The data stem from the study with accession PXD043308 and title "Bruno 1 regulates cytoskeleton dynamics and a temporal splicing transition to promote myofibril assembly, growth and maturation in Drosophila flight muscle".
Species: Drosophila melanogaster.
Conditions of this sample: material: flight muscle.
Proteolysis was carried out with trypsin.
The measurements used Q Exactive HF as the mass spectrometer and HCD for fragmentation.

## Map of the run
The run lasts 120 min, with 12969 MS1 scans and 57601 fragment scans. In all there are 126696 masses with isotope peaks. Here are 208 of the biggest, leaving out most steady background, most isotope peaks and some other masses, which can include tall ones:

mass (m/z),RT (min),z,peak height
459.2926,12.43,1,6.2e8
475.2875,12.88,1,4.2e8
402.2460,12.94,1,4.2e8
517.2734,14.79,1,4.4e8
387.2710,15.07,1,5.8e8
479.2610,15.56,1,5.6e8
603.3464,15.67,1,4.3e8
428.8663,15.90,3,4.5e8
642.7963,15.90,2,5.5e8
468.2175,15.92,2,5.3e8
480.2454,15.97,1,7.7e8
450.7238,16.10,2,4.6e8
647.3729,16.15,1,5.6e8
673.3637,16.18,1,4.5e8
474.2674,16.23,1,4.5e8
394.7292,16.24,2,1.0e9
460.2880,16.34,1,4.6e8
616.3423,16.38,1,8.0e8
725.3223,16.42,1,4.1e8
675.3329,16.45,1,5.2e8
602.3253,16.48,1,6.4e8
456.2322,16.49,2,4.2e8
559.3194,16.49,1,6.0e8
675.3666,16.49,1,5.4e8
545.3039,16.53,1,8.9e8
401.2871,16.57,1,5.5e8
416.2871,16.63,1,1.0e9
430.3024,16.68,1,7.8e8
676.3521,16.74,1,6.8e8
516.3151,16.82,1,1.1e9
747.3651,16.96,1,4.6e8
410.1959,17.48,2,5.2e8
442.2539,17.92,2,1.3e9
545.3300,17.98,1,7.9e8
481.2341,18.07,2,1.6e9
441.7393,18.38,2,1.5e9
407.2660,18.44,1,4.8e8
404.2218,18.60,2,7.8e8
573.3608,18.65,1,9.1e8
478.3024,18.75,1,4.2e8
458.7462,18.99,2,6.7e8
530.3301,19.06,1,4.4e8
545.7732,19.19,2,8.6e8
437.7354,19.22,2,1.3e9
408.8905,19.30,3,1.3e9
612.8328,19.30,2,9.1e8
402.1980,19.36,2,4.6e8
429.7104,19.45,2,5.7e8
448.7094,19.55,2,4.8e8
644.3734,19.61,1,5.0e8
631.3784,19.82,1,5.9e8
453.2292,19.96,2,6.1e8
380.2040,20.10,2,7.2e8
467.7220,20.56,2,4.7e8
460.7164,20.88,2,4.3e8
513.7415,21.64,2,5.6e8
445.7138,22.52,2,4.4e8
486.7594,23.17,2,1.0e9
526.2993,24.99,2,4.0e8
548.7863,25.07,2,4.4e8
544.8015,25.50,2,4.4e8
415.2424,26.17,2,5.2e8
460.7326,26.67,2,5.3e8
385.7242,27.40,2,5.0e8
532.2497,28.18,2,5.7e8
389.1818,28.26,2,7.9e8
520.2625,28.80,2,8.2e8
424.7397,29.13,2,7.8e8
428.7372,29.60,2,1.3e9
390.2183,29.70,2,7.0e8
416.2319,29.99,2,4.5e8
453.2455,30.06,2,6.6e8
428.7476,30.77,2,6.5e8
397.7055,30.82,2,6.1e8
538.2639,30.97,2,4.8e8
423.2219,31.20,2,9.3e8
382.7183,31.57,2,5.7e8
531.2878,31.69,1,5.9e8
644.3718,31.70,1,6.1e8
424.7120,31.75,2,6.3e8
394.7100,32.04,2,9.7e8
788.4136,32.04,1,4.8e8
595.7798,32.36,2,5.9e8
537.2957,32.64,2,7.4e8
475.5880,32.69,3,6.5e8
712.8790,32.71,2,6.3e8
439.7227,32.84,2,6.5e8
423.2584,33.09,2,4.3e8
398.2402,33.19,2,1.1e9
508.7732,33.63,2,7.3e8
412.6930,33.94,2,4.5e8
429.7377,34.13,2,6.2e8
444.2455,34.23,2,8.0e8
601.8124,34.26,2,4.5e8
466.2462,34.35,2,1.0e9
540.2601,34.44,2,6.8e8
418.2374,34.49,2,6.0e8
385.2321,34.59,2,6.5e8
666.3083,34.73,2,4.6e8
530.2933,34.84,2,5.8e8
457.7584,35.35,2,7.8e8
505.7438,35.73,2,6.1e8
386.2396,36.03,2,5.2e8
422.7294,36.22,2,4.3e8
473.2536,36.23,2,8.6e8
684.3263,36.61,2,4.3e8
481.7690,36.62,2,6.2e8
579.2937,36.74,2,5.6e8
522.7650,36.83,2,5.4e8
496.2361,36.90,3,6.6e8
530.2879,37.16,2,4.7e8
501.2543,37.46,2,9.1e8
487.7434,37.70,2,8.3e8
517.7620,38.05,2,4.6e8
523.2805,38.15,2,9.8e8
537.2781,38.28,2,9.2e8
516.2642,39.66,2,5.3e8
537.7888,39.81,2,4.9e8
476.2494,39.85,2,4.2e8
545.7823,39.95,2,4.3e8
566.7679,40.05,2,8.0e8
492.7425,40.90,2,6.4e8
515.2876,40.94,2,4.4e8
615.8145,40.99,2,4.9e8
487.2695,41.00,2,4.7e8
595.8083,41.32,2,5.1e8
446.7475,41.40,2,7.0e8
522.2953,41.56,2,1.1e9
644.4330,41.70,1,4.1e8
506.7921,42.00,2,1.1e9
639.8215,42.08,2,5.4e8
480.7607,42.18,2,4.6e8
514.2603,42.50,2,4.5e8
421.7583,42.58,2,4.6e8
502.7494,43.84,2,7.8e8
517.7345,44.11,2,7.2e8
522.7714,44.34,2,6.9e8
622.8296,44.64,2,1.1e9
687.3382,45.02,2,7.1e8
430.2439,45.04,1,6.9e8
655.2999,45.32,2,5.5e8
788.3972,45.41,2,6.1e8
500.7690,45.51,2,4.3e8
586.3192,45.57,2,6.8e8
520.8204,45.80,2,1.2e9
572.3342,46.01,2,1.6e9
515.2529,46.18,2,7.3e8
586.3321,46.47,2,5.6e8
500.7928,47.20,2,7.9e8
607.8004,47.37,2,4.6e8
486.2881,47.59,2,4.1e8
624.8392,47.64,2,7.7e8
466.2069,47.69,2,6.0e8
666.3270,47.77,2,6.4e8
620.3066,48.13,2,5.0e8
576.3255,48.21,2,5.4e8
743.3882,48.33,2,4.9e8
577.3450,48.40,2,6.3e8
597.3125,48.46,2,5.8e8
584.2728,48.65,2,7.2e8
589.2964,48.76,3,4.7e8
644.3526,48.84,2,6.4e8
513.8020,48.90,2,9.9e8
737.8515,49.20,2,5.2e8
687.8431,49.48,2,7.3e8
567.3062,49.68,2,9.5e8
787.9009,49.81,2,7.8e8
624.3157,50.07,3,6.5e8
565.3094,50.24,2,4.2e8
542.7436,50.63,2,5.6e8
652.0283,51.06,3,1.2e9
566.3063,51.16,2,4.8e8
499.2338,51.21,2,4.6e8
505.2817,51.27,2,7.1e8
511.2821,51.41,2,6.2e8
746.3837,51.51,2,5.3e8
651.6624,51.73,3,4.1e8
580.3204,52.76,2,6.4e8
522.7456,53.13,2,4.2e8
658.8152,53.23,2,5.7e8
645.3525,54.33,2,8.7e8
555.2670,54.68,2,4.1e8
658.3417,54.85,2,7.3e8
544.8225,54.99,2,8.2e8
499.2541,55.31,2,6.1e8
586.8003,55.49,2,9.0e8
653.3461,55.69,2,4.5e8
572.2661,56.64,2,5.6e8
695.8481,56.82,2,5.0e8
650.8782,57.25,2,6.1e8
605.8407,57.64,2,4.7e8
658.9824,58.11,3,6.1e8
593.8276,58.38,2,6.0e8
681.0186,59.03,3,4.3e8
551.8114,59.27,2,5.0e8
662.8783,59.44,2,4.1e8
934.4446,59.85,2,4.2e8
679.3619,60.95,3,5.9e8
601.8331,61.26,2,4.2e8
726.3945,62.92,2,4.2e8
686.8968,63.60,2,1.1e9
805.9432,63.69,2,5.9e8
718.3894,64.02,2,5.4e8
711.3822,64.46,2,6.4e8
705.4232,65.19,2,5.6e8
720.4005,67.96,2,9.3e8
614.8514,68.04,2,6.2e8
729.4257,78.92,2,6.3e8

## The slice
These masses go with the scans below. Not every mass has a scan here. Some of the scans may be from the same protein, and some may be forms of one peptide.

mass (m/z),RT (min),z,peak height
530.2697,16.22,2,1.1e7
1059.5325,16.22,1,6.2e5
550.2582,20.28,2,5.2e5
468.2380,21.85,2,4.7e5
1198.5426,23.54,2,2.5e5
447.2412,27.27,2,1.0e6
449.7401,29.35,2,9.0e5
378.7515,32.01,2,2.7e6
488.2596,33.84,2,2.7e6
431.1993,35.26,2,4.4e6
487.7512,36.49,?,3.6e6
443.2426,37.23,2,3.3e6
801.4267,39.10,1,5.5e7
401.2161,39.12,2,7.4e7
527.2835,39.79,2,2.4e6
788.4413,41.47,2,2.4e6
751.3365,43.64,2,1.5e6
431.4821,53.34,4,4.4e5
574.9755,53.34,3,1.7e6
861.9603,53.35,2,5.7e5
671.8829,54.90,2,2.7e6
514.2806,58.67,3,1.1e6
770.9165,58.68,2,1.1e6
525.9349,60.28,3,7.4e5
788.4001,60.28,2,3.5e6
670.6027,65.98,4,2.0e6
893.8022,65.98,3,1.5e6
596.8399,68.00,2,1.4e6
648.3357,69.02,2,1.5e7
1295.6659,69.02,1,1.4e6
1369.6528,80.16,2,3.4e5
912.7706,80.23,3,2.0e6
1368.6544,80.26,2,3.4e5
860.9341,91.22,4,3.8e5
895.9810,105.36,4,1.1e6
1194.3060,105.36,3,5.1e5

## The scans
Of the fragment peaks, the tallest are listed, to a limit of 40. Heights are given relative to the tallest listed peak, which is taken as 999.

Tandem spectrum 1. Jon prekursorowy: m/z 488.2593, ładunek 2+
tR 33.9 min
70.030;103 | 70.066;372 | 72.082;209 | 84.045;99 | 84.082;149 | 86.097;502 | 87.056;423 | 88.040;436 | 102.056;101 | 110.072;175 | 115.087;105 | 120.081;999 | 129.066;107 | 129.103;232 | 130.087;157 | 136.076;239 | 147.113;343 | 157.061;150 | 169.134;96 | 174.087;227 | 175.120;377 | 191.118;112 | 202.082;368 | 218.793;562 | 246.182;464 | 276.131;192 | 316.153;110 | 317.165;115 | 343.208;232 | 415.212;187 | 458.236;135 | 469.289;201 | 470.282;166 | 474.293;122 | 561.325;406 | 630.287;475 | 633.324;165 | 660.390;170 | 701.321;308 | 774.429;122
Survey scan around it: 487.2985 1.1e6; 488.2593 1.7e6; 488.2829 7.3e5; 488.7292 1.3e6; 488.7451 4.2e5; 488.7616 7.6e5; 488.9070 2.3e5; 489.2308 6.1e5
Call: NSNVSLDVK (99%)
Protein: LD35843p (Dmel\CG8187, Q7K1W5)
Peak assignments:
147.11 y1+
246.18 y2+
474.29 y4+
561.33 y5+
660.39 y6+
774.43 y7+
202.08 b2+
129.10 y1-H2O+
130.09 y1-NH3+
87.06 a1+
174.09 a2+
316.15 int. SLD
72.08 imm(V)
84.08 imm(K-NH3)
86.10 imm(L/I)
88.04 imm(D)

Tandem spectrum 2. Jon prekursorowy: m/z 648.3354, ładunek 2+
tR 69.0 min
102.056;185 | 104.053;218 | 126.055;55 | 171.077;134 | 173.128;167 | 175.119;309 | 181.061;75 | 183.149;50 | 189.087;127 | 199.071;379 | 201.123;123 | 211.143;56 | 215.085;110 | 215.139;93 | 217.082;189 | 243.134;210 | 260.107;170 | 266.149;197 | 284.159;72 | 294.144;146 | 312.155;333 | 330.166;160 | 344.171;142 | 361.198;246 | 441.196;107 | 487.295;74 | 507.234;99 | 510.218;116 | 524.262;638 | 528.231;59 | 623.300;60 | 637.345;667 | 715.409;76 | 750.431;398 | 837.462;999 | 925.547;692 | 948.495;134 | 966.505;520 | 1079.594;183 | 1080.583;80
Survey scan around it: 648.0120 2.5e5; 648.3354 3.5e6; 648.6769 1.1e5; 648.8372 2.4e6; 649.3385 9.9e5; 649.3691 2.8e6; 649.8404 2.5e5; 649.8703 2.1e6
Call: ESLESLIYWR (99%)
Protein: a variant or close relative of Reticulon-like protein (Rtnl1, E1JHT6)
Peak assignments:
175.12 y1+
361.20 y2+
524.26 y3+
637.35 y4+
750.43 y5+
837.46 y6+
966.51 y7+
1079.59 y8+
217.08 b2+
330.17 b3+
344.17 y2-NH3+
507.23 y3-NH3+
948.50 y7-H2O+
199.07 b2-H2O+
312.16 b3-H2O+
441.20 b4-H2O+
528.23 b5-H2O+
102.06 a1+
189.09 a2+
173.13 int. SL-CO
201.12 int. SL
215.14 int. LE-CO
243.13 int. LE

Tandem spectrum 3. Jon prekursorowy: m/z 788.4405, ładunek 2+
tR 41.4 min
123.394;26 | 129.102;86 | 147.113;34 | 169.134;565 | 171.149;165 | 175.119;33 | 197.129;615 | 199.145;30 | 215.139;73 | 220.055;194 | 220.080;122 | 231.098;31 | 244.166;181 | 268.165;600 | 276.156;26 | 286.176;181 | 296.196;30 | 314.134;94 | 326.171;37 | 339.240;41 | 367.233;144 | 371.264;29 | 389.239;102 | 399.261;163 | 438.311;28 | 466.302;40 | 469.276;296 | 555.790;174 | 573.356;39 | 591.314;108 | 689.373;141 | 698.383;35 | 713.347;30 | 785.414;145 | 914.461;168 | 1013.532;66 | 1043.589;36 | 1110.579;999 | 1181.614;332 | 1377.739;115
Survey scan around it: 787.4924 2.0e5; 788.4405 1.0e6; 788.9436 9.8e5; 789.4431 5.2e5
Call: VVPVAPVESTQPQPK (99%)
Protein: Reticulon-like protein (Rtnl1, E1JHT6)
Peak assignments:
147.11 y1+
244.17 y2+
469.28 y4+
698.38 y6+
785.41 y7+
914.46 y8+
1013.53 y9+
1110.58 y10+
555.79 y10++
1181.61 y11+
591.31 y11++
1377.74 y13+
689.37 y13++
199.15 b2+
296.20 b3+
466.30 b5+
129.10 y1-H2O+
171.15 a2+
438.31 a5+
169.13 int. VP-CO
197.13 int. VP
268.17 int. PVA
326.17 int. PVE
367.23 int. VPVA

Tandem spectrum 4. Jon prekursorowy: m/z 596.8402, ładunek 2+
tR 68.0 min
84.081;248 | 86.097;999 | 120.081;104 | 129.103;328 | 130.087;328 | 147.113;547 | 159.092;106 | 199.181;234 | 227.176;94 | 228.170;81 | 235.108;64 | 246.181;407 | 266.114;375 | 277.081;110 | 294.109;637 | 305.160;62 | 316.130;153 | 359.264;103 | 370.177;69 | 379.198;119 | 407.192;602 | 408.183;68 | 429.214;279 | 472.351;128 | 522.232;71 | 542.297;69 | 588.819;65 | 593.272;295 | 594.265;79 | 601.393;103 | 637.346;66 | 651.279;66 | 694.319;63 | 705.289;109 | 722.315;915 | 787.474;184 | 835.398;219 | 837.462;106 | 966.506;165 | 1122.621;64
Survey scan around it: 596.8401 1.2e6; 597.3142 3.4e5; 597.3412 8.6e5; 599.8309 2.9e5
Call: LLESLIYWR (90%)
Protein: a variant or close relative of Reticulon-like protein (Rtnl1, E1JHT6)
Peak assignments:
637.35 y4+
837.46 y6+
966.51 y7+
227.18 b2+
199.18 a2+
86.10 imm(L/I)
159.09 imm(W)

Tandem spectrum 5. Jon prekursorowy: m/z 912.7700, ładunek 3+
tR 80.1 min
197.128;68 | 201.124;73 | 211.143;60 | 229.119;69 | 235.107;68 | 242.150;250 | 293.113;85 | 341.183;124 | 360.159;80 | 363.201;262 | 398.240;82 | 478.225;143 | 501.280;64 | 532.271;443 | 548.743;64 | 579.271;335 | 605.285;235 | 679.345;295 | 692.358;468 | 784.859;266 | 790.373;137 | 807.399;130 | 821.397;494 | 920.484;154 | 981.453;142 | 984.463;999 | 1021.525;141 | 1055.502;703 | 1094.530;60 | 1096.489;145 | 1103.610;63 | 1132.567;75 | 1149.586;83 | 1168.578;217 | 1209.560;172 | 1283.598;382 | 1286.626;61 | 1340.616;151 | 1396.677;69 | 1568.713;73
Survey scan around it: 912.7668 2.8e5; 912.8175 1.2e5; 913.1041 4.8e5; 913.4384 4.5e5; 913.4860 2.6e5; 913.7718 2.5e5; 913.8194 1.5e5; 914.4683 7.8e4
Call: LPDKPGDEELDMLDLAYELTDTSR (99%)
Protein: Adrenodoxin-like protein 2, mitochondrial (Fdx2, Q8SZA8)
Peak assignments:
363.20 y3+
478.23 y4+
579.27 y5+
692.36 y6+
821.40 y7+
984.46 y8+
1055.50 y9+
1168.58 y10+
1283.60 y11+
1396.68 y12+
211.14 b2+
981.45 b9+
1094.53 b10+
1209.56 b11+
605.29 b11++
1340.62 b12+
1568.71 b14+
784.86 b14++
201.12 int. LD-CO
229.12 int. LD
235.11 int. AY
293.11 int. YE
341.18 int. PDK
360.16 int. LDM

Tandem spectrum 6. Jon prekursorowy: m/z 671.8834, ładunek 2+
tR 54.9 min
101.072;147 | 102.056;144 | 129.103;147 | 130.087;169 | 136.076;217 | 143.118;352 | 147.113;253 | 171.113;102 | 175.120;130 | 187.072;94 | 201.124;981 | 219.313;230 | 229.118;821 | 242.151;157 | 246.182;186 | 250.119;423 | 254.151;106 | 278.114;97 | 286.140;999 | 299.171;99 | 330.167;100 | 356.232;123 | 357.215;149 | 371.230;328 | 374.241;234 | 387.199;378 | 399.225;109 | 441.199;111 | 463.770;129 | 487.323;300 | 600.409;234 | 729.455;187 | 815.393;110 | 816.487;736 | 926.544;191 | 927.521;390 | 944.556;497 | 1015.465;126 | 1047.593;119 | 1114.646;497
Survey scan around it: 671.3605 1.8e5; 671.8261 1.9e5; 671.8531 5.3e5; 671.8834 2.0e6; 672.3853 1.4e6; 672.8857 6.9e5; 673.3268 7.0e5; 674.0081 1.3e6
Call: VEGIQSELLQVK (99%)
Protein: LD35843p (Dmel\CG8187, Q7K1W5)
Peak assignments:
147.11 y1+
246.18 y2+
374.24 y3+
487.32 y4+
600.41 y5+
729.46 y6+
816.49 y7+
1114.65 y10+
229.12 b2+
286.14 b3+
399.23 b4+
129.10 y1-H2O+
130.09 y1-NH3+
356.23 y3-H2O+
357.22 y3-NH3+
927.52 y8-NH3+
463.77 y8-H2O++
201.12 a2+
371.23 a4+
143.12 int. GI-CO
171.11 int. GI
187.07 int. EG
242.15 int. IQ
299.17 int. GIQ
330.17 int. SEL
101.07 imm(Q)
102.06 imm(E)

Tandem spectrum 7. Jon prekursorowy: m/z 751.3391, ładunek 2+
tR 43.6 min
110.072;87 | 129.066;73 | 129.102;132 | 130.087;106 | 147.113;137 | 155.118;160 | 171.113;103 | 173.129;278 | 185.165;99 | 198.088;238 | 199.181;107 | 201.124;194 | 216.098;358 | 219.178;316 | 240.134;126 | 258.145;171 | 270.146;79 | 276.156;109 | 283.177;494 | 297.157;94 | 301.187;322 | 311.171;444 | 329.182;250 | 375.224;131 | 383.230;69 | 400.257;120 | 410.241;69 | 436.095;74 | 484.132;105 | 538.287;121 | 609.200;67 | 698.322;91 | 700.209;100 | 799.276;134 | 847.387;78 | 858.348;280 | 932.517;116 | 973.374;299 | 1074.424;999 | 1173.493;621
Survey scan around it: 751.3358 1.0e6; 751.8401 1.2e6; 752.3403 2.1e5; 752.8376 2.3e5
Call: AGSIVTDC(cam)C(cam)YVEK (99%)
Protein: LD35843p (Dmel\CG8187, Q7K1W5)
Peak assignments:
147.11 y1+
276.16 y2+
375.22 y3+
538.29 y4+
698.32 y5+
858.35 y6+
973.37 y7+
1074.42 y8+
1173.49 y9+
129.07 b2+
216.10 b3+
329.18 b4+
129.10 y1-H2O+
130.09 y1-NH3+
258.15 y2-H2O+
198.09 b3-H2O+
311.17 b4-H2O+
410.24 b5-H2O+
301.19 a4+
173.13 int. SI-CO
201.12 int. SI
436.10 int. DC(cam)C(cam)
484.13 int. C(cam)C(cam)Y

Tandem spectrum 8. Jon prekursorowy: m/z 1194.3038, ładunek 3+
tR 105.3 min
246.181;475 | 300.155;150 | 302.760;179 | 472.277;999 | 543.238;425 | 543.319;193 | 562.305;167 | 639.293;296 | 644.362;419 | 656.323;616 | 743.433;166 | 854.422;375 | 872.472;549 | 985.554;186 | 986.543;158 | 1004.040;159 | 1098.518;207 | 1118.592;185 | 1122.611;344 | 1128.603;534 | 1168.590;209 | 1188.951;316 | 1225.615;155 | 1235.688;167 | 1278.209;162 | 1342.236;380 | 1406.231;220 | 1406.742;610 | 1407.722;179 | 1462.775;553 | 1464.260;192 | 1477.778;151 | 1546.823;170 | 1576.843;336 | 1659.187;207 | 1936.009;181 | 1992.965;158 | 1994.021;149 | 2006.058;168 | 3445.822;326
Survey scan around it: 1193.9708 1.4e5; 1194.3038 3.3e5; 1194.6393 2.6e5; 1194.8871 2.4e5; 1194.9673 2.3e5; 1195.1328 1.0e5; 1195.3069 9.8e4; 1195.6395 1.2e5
Call: IDAENLLEEAIIHISQAIEQNLHIEVTAPEVK as its M+1 isotope (99%)
Protein: LD35843p (Dmel\CG8187, Q7K1W5)
Peak assignments:
246.18 y2+
472.28 y4+
543.32 y5+
644.36 y6+
743.43 y7+
872.47 y8+
985.55 y9+
1122.61 y10+
1235.69 y11+
1477.78 y13+
2006.06 y18+
1128.60 y20++
1406.23 y25++
1462.78 y26++
300.16 b3+
543.24 b5+
656.32 b6+
1098.52 b10+
639.29 b6-NH3+
1406.74 y25++ M+1

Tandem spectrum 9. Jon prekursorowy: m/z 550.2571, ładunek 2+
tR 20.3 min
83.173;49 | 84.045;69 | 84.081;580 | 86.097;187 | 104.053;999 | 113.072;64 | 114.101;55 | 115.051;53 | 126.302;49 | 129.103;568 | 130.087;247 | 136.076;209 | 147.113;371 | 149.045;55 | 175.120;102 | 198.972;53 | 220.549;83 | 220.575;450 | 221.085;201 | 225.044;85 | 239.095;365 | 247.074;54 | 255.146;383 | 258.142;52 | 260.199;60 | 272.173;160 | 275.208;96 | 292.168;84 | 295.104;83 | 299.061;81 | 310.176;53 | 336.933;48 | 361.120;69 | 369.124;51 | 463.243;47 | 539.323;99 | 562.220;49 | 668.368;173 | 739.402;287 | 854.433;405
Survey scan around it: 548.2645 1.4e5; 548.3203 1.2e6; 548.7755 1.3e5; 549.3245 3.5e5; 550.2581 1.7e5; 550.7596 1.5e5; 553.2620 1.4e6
Call: GGMDAETYKK (99%)
Protein: RH24570p (CG2907, Q8IGG7)
Peak assignments:
147.11 y1+
275.21 y2+
539.32 y4+
668.37 y5+
739.40 y6+
854.43 y7+
115.05 b2+
361.12 b4+
129.10 y1-H2O+
130.09 y1-NH3+
292.17 int. YK
84.05 imm(E-H2O)
84.08 imm(K-NH3)
104.05 imm(M)
136.08 imm(Y)

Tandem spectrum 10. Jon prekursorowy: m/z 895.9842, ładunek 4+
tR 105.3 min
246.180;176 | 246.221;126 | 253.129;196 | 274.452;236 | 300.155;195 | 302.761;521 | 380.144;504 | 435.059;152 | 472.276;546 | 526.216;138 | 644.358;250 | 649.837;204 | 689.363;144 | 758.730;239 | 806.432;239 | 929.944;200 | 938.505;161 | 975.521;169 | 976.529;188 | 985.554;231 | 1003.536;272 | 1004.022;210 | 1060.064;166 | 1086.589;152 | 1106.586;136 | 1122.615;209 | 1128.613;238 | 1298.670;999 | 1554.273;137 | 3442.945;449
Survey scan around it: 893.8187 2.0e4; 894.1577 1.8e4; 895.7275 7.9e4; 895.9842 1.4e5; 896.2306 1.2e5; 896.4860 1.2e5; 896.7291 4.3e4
Call: IDAENLLEEAIIHISQAIEQNLHIEVTAPEVK as its M+1 isotope (80%) or IDAEN(deam)LLEEAIIHISQAIEQNLHIEVTAPEVK (10%)
The extra dalton could be deamidation or an isotope peak.
Protein: LD35843p (Dmel\CG8187, Q7K1W5)
Peak assignments (best match):
246.18 y2+
472.28 y4+
644.36 y6+
985.55 y9+
1122.62 y10+
1003.54 y18++
1060.06 y19++
1128.61 y20++
975.52 y26+++
300.16 b3+
526.22 b5-NH3+

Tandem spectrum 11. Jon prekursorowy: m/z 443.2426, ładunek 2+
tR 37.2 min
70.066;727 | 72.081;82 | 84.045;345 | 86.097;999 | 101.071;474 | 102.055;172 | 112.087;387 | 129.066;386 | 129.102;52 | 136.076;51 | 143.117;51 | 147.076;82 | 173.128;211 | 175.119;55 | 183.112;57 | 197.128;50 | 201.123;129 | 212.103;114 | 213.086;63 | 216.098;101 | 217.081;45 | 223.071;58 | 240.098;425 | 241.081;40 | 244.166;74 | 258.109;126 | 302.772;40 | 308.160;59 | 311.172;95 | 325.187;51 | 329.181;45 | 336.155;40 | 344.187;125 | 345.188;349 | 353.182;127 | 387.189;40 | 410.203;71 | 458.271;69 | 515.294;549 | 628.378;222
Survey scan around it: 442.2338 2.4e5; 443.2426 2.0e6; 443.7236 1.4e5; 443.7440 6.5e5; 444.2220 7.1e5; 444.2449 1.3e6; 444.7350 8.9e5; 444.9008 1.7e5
Call: QELRDPK (70%) or QELDRPK (5%)
Two adjacent residues could be the other way round.
Protein: Cytosol aminopeptidase (S-Lap1, Q9VSM6), if the peptide is right
Peak assignments (best match):
244.17 y2+
515.29 y4+
628.38 y5+
258.11 b2+
129.10 y1-H2O+
240.10 b2-H2O+
241.08 b2-NH3+
353.18 b3-H2O+
101.07 a1+
213.09 int. DP
70.07 imm(P)
84.05 imm(E-H2O)
86.10 imm(L/I)
102.06 imm(E)
112.09 imm(R-NH3)

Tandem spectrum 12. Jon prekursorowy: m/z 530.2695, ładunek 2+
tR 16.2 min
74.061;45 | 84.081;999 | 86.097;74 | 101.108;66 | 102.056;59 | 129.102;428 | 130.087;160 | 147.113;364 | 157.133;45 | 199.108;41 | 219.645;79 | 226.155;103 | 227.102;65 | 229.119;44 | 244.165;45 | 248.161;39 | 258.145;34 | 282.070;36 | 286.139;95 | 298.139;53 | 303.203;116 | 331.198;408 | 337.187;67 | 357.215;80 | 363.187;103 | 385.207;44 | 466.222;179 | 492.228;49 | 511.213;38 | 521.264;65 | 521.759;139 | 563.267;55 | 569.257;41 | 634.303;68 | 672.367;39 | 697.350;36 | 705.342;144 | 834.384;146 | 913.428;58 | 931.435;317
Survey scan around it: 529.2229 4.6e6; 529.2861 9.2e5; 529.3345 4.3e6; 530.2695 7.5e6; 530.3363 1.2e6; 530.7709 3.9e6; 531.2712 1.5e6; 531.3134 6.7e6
Call: KPEAAAESEK (99%)
Protein: Reticulon-like protein (Rtnl1, E1JHT6)
Peak assignments:
147.11 y1+
363.19 y3+
492.23 y4+
563.27 y5+
634.30 y6+
705.34 y7+
834.38 y8+
931.44 y9+
466.22 y9++
226.16 b2+
697.35 b7+
913.43 b9+
129.10 y1-H2O+
130.09 y1-NH3+
258.15 y2-H2O+
337.19 b3-H2O+
101.11 a1+
521.26 parent-H2O++
521.76 parent-NH3++
199.11 int. PE-CO
227.10 int. PE
298.14 int. PEA
569.26 int. PEAAAE
84.08 imm(K-NH3)
102.06 imm(E)

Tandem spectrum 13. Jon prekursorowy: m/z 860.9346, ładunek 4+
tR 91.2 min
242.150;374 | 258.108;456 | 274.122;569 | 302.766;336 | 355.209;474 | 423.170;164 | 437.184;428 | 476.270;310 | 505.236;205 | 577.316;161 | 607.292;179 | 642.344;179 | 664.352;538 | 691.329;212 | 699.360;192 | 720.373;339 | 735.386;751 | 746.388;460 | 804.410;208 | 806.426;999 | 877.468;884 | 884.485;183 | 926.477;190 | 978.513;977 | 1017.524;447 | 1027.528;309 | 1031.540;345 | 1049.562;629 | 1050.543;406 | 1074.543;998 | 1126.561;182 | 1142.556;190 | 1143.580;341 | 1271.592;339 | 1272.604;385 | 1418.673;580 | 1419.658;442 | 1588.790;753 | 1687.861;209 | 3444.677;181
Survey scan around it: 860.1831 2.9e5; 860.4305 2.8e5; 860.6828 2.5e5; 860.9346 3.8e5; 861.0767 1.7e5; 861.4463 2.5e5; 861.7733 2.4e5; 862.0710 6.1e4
Call: no confident match

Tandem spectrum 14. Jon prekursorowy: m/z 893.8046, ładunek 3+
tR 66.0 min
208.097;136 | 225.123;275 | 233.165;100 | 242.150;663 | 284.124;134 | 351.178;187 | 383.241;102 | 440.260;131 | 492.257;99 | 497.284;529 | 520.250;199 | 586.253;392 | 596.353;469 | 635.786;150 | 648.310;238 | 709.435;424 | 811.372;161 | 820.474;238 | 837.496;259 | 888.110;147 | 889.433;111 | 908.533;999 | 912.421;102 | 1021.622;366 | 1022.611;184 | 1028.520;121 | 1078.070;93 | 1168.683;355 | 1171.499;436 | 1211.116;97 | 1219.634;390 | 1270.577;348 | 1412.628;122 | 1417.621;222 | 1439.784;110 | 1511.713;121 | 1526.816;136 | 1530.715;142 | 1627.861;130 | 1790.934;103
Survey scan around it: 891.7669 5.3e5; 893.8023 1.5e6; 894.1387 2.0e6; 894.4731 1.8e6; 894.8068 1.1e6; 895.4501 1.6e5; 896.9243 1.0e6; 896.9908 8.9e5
Call: IQPADVHQYTSGDVFIAQLVGGHVK (99%)
Protein: LD35843p (Dmel\CG8187, Q7K1W5)
Peak assignments:
383.24 y3+
440.26 y4+
497.28 y5+
596.35 y6+
709.44 y7+
837.50 y8+
908.53 y9+
1021.62 y10+
1168.68 y11+
1439.78 y14+
1526.82 y15+
1627.86 y16+
1790.93 y17+
1028.52 y19++
1078.07 y20++
1219.63 y23++
242.15 b2+
1412.63 b13+
1511.71 b14+
820.47 y8-NH3+
1211.12 y23-NH3++
225.12 b2-NH3+
284.12 int. PAD
351.18 int. VGGH
520.25 int. PADVH
648.31 int. PADVHQ

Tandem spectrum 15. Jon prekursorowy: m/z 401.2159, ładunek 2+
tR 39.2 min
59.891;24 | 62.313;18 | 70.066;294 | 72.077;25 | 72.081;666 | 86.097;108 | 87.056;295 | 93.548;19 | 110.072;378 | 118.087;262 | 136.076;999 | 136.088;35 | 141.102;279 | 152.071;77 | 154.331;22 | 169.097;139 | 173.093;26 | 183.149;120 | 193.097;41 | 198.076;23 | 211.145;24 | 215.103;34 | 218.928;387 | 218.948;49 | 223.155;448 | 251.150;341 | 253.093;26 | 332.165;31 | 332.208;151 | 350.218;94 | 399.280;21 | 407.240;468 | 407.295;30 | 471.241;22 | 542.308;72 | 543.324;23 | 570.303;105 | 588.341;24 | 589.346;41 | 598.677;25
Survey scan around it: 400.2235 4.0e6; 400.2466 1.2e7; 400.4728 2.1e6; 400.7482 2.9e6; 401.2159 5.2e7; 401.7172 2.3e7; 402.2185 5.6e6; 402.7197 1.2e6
Call: HIVGYNV (98%)
Protein: ATP synthase subunit g (ATPsynG, Q9VKM3)
Peak assignments:
118.09 y1+
251.15 b2+
350.22 b3+
407.24 b4+
570.30 b5+
215.10 y2-NH3+
332.21 b3-H2O+
223.16 a2+
542.31 a5+
72.08 imm(V)
86.10 imm(L/I)
87.06 imm(N)
110.07 imm(H)
136.08 imm(Y)

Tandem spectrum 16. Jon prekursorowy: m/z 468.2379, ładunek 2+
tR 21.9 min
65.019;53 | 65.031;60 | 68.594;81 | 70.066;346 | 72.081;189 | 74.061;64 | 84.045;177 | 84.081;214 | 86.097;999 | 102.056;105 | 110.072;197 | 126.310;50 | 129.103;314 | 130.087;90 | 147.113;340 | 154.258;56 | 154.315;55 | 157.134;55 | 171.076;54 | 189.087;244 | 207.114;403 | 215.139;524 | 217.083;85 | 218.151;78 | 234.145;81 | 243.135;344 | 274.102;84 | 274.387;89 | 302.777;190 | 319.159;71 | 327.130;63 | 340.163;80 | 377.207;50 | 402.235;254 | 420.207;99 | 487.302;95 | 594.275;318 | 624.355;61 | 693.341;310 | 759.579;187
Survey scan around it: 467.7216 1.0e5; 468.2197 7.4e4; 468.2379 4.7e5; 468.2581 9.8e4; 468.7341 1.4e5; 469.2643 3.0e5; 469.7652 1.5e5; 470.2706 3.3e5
Call: LEVSSTGDK (99%)
Protein: LD35843p (Dmel\CG8187, Q7K1W5)
Peak assignments:
147.11 y1+
319.16 y3+
420.21 y4+
594.28 y6+
693.34 y7+
243.14 b2+
129.10 y1-H2O+
130.09 y1-NH3+
215.14 a2+
171.08 int. ST-H2O
189.09 int. ST
274.10 int. TGD
72.08 imm(V)
74.06 imm(T)
84.05 imm(E-H2O)
84.08 imm(K-NH3)
86.10 imm(L/I)
102.06 imm(E)

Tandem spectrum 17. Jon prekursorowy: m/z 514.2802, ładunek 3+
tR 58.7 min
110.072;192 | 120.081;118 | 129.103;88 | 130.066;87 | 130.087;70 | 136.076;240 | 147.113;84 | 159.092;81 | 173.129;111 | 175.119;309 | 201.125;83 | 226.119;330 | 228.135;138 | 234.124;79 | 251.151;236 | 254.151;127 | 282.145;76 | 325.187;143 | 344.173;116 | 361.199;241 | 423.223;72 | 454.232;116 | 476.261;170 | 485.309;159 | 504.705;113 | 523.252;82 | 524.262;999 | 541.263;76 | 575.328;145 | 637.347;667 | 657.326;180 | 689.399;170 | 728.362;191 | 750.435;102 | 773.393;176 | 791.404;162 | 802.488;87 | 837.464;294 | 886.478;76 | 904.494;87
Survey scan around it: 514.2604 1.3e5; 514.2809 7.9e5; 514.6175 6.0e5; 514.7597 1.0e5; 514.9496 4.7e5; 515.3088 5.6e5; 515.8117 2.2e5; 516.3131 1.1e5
Call: LHPQVESLIYWR (99%)
Protein: Reticulon-like protein (Rtnl1, E1JHT6)
Peak assignments:
175.12 y1+
361.20 y2+
524.26 y3+
637.35 y4+
750.44 y5+
837.46 y6+
251.15 b2+
476.26 b4+
575.33 b5+
791.40 b7+
904.49 b8+
344.17 y2-NH3+
773.39 b7-H2O+
886.48 b8-H2O+
173.13 int. SL-CO
201.13 int. SL
226.12 int. PQ
228.14 int. QV
325.19 int. PQV
454.23 int. PQVE
541.26 int. PQVES
110.07 imm(H)
136.08 imm(Y)
159.09 imm(W)

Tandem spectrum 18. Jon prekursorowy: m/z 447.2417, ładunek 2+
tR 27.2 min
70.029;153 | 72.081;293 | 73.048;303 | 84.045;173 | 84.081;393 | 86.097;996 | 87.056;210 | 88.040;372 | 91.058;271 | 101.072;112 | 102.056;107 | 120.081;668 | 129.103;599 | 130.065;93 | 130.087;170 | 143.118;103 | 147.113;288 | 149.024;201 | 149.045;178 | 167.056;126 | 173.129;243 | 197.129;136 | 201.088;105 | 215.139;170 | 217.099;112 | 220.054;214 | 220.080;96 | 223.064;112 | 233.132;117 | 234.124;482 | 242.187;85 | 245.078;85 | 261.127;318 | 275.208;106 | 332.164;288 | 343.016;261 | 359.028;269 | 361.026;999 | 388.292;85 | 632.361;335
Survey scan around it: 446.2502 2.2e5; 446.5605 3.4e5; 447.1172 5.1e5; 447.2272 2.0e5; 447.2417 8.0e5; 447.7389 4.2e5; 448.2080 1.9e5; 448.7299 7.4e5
Call: NFDELKK (99%)
Protein: Reticulon-like protein (Rtnl1, E1JHT6)
Peak assignments:
147.11 y1+
275.21 y2+
388.29 y3+
632.36 y5+
129.10 y1-H2O+
130.09 y1-NH3+
87.06 a1+
234.12 a2+
84.05 imm(E-H2O)
84.08 imm(K-NH3)
86.10 imm(L/I)
88.04 imm(D)
102.06 imm(E)
120.08 imm(F)

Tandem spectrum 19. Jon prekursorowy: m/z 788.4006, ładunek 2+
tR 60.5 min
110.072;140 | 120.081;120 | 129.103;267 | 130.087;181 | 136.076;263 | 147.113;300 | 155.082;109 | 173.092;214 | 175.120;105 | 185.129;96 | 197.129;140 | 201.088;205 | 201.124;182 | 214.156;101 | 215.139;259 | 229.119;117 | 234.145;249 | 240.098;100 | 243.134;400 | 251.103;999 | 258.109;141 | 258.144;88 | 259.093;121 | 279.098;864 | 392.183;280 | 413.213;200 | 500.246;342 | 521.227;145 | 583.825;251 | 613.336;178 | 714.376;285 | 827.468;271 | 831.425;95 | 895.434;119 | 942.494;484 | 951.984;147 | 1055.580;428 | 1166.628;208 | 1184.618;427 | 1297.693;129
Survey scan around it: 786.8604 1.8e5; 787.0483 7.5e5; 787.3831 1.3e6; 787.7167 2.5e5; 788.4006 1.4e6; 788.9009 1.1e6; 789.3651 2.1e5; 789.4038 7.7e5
Call: DYLELDLTLSHEK (99%)
Protein: Reticulon-like protein (Rtnl1, E1JHT6)
Peak assignments:
147.11 y1+
413.21 y3+
500.25 y4+
613.34 y5+
714.38 y6+
827.47 y7+
942.49 y8+
1055.58 y9+
1184.62 y10+
1297.69 y11+
279.10 b2+
392.18 b3+
521.23 b4+
129.10 y1-H2O+
130.09 y1-NH3+
258.14 y2-H2O+
1166.63 y10-H2O+
251.10 a2+
197.13 int. LT-H2O
201.12 int. LS
215.14 int. LT
229.12 int. LD
243.13 int. LE
110.07 imm(H)
136.08 imm(Y)

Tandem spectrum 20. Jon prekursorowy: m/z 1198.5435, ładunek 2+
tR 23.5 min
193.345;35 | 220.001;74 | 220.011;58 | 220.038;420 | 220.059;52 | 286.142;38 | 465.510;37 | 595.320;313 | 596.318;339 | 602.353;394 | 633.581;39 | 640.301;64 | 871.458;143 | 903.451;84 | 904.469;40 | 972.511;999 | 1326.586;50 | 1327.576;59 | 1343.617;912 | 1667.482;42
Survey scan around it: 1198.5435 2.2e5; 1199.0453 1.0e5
Call: unidentified

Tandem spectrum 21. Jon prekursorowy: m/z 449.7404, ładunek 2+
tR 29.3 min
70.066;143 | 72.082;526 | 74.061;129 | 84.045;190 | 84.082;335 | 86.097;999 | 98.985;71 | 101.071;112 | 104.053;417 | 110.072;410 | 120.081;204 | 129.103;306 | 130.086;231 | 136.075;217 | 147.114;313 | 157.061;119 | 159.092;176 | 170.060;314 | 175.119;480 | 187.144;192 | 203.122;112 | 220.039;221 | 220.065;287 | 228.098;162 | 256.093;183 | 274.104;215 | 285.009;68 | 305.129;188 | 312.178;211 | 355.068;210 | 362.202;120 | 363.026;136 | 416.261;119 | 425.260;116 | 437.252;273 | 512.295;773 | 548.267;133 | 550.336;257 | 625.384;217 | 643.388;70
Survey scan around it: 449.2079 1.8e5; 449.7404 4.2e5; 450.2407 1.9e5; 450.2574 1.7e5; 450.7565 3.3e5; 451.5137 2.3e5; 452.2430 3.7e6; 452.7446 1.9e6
Call: DGTLSIHR (99%)
Protein: glutamine--fructose-6-phosphate transaminase (isomerizing) (Gfat1, Q9Y093)
Peak assignments:
175.12 y1+
312.18 y2+
425.26 y3+
512.30 y4+
625.38 y5+
274.10 b3+
256.09 b3-H2O+
74.06 imm(T)
86.10 imm(L/I)
110.07 imm(H)

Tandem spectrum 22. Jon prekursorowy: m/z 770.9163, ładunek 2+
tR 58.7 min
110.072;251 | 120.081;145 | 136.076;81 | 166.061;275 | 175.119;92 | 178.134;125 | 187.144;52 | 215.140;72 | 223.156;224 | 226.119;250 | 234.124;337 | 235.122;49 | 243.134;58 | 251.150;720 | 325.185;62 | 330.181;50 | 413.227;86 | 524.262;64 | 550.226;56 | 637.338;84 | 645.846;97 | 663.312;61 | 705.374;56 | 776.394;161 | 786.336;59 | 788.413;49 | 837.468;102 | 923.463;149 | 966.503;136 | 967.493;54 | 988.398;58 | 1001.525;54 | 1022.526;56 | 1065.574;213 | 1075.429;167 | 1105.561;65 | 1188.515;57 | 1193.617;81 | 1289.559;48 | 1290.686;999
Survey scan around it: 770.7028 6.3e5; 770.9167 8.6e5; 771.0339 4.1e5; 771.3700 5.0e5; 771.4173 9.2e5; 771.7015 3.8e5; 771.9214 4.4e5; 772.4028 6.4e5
The same neutral mass as scan 17, at another charge and at about the same time. The peaks in common include scan 17's b2+, y1+, y3+ and y6+.
Call: LHPQVESLIYWR (99%)
Protein: Reticulon-like protein (Rtnl1, E1JHT6)
Peak assignments:
175.12 y1+
524.26 y3+
837.47 y6+
966.50 y7+
1065.57 y8+
1290.69 y10+
645.85 y10++
251.15 b2+
705.37 y11-H2O++
223.16 a2+
226.12 int. PQ
325.19 int. PQV
110.07 imm(H)
136.08 imm(Y)

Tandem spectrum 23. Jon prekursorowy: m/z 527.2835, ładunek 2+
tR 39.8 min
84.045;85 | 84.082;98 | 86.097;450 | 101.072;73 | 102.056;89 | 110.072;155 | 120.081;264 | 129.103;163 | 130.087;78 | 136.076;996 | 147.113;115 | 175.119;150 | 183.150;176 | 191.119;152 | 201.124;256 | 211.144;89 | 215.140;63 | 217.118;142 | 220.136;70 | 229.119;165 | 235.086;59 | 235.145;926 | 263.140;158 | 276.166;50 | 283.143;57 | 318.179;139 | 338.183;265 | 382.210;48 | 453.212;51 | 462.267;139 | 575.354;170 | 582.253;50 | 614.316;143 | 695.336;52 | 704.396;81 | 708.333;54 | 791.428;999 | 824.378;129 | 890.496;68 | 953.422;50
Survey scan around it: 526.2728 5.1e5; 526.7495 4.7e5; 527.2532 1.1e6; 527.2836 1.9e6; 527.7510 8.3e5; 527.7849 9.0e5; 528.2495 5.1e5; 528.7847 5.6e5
Call: YVSELSTVR (99%)
Protein: GH27383p (CG8861, Q7K326)
Peak assignments:
175.12 y1+
462.27 y4+
575.35 y5+
704.40 y6+
791.43 y7+
890.50 y8+
263.14 b2+
235.15 a2+
201.12 int. LS
84.05 imm(E-H2O)
86.10 imm(L/I)
102.06 imm(E)
136.08 imm(Y)

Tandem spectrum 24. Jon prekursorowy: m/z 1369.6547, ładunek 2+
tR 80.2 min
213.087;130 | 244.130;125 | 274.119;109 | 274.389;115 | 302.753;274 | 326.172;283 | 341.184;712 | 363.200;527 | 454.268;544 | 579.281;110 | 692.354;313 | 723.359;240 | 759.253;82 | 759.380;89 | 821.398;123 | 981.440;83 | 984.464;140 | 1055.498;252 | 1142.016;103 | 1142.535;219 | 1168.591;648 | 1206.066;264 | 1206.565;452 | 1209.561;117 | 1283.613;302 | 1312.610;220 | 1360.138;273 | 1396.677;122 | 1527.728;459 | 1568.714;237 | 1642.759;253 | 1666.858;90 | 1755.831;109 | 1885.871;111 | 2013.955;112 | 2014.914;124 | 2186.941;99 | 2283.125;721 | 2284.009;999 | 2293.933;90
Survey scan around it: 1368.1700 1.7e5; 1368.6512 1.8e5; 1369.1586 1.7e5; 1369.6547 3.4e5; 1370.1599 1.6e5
Call: LPDKPGDEELDMLDLAYELTDTSR as its M+2 isotope (99%)
Protein: Adrenodoxin-like protein 2, mitochondrial (Fdx2, Q8SZA8)
Peak assignments:
363.20 y3+
579.28 y5+
692.35 y6+
821.40 y7+
984.46 y8+
1055.50 y9+
1168.59 y10+
1283.61 y11+
1396.68 y12+
1527.73 y13+
1642.76 y14+
1755.83 y15+
2013.96 y17+
1142.02 y20++
1206.07 y21++
326.17 b3+
454.27 b4+
723.36 b7+
981.44 b9+
1209.56 b11+
1568.71 b14+
1360.14 parent-NH3++
213.09 int. PD
244.13 int. DK
341.18 int. PDK
1206.57 y21++ M+1

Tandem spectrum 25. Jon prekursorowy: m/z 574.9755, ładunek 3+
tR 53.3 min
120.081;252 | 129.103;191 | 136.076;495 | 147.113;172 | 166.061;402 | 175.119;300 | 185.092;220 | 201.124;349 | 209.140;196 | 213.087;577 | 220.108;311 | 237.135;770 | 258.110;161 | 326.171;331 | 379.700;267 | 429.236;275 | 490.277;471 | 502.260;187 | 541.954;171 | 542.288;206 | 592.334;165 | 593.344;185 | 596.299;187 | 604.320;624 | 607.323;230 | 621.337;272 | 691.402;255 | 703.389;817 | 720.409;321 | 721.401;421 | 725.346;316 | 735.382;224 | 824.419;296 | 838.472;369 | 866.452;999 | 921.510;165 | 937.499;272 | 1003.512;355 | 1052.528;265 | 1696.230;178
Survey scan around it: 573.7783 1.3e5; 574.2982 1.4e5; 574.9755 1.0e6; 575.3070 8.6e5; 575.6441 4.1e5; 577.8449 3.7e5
Call: VHQEILHYVNPFAR (99%)
Protein: LD35843p (Dmel\CG8187, Q7K1W5)
Peak assignments:
175.12 y1+
490.28 y4+
604.32 y5+
703.39 y6+
866.45 y7+
1003.51 y8+
502.26 y8++
541.95 y13+++
237.14 b2+
607.32 b5+
720.41 b6+
429.24 b7++
735.38 y12-NH3++
209.14 a2+
258.11 int. QE
120.08 imm(F)
136.08 imm(Y)
542.29 y13+++ M+1

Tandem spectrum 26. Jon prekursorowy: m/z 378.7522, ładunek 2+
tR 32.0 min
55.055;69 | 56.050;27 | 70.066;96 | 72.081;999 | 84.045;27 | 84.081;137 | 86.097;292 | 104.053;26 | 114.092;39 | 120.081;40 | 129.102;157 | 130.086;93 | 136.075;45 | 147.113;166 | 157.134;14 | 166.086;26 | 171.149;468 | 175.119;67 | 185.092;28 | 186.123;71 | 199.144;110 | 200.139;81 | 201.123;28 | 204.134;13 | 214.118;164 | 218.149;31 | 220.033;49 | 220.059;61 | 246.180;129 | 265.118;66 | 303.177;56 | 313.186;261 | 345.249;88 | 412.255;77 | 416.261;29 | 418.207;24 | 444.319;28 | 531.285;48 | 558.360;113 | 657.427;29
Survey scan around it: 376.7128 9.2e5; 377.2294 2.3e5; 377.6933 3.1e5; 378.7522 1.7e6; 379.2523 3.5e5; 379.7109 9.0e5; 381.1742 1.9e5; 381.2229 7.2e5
Call: VVNVVVK (99%)
Protein: LD35843p (Dmel\CG8187, Q7K1W5)
Peak assignments:
147.11 y1+
246.18 y2+
345.25 y3+
444.32 y4+
558.36 y5+
657.43 y6+
199.14 b2+
313.19 b3+
412.26 b4+
129.10 y1-H2O+
130.09 y1-NH3+
171.15 a2+
186.12 int. VN-CO
214.12 int. VN
72.08 imm(V)
84.08 imm(K-NH3)

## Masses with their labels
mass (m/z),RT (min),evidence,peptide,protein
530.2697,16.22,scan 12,KPEAAAESEK,Rtnl1
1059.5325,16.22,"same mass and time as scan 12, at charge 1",KPEAAAESEK,Rtnl1
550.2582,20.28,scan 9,GGMDAETYKK,RH24570p (Q8IGG7)
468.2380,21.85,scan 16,LEVSSTGDK,LD35843p (Q7K1W5)
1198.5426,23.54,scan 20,unassigned,-
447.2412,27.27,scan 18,NFDELKK,Rtnl1
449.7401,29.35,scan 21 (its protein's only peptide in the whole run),DGTLSIHR,Gfat1 (rests on one peptide)
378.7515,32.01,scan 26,VVNVVVK,LD35843p (Q7K1W5)
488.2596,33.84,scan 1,NSNVSLDVK,LD35843p (Q7K1W5)
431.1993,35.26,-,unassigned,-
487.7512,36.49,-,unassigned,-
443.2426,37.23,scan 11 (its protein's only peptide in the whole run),QELRDPK (uncertain),"S-Lap1, if the peptide is right (rests on one peptide)"
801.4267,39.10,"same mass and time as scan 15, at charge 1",HIVGYNV,ATPsynG
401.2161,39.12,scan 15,HIVGYNV,ATPsynG
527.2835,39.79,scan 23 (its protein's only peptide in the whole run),YVSELSTVR,GH27383p (Q7K326) (rests on one peptide)
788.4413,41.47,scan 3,VVPVAPVESTQPQPK,Rtnl1
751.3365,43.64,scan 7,AGSIVTDC(cam)C(cam)YVEK,LD35843p (Q7K1W5)
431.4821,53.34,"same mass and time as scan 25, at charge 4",VHQEILHYVNPFAR,LD35843p (Q7K1W5)
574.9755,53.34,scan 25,VHQEILHYVNPFAR,LD35843p (Q7K1W5)
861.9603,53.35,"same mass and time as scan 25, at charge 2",VHQEILHYVNPFAR,LD35843p (Q7K1W5)
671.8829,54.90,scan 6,VEGIQSELLQVK,LD35843p (Q7K1W5)
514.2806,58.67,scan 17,LHPQVESLIYWR,Rtnl1
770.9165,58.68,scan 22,LHPQVESLIYWR,Rtnl1
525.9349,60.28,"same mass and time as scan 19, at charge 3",DYLELDLTLSHEK,Rtnl1
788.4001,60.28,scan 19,DYLELDLTLSHEK,Rtnl1
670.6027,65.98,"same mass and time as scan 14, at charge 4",IQPADVHQYTSGDVFIAQLVGGHVK,LD35843p (Q7K1W5)
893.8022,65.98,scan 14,IQPADVHQYTSGDVFIAQLVGGHVK,LD35843p (Q7K1W5)
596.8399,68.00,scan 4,LLESLIYWR,a variant or close relative of Rtnl1
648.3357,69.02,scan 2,ESLESLIYWR,a variant or close relative of Rtnl1
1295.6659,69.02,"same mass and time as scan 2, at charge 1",ESLESLIYWR,a variant or close relative of Rtnl1
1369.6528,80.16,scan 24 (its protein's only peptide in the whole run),LPDKPGDEELDMLDLAYELTDTSR as its M+2 isotope,Fdx2 (rests on one peptide)
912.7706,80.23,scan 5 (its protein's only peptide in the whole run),LPDKPGDEELDMLDLAYELTDTSR,Fdx2 (rests on one peptide)
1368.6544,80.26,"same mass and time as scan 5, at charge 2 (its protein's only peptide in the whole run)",LPDKPGDEELDMLDLAYELTDTSR,Fdx2 (rests on one peptide)
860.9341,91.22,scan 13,unassigned,-
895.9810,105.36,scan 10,IDAENLLEEAIIHISQAIEQNLHIEVTAPEVK as its M+1 isotope (uncertain),LD35843p (Q7K1W5)
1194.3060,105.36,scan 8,IDAENLLEEAIIHISQAIEQNLHIEVTAPEVK as its M+1 isotope,LD35843p (Q7K1W5)

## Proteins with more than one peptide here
- Scans 1, 6, 7, 8, 10, 14, 16, 25 and 26: 8 peptides of LD35843p (Dmel\CG8187, Q7K1W5). These scans cover residues 37-50, 61-94, 101-107, 138-149, 209-221, 281-312 and 341-349 of its 376 residues.
- Scans 2, 3, 4, 12, 17, 18, 19 and 22: 7 peptides of Reticulon-like protein (Rtnl1, E1JHT6) or of its close relatives.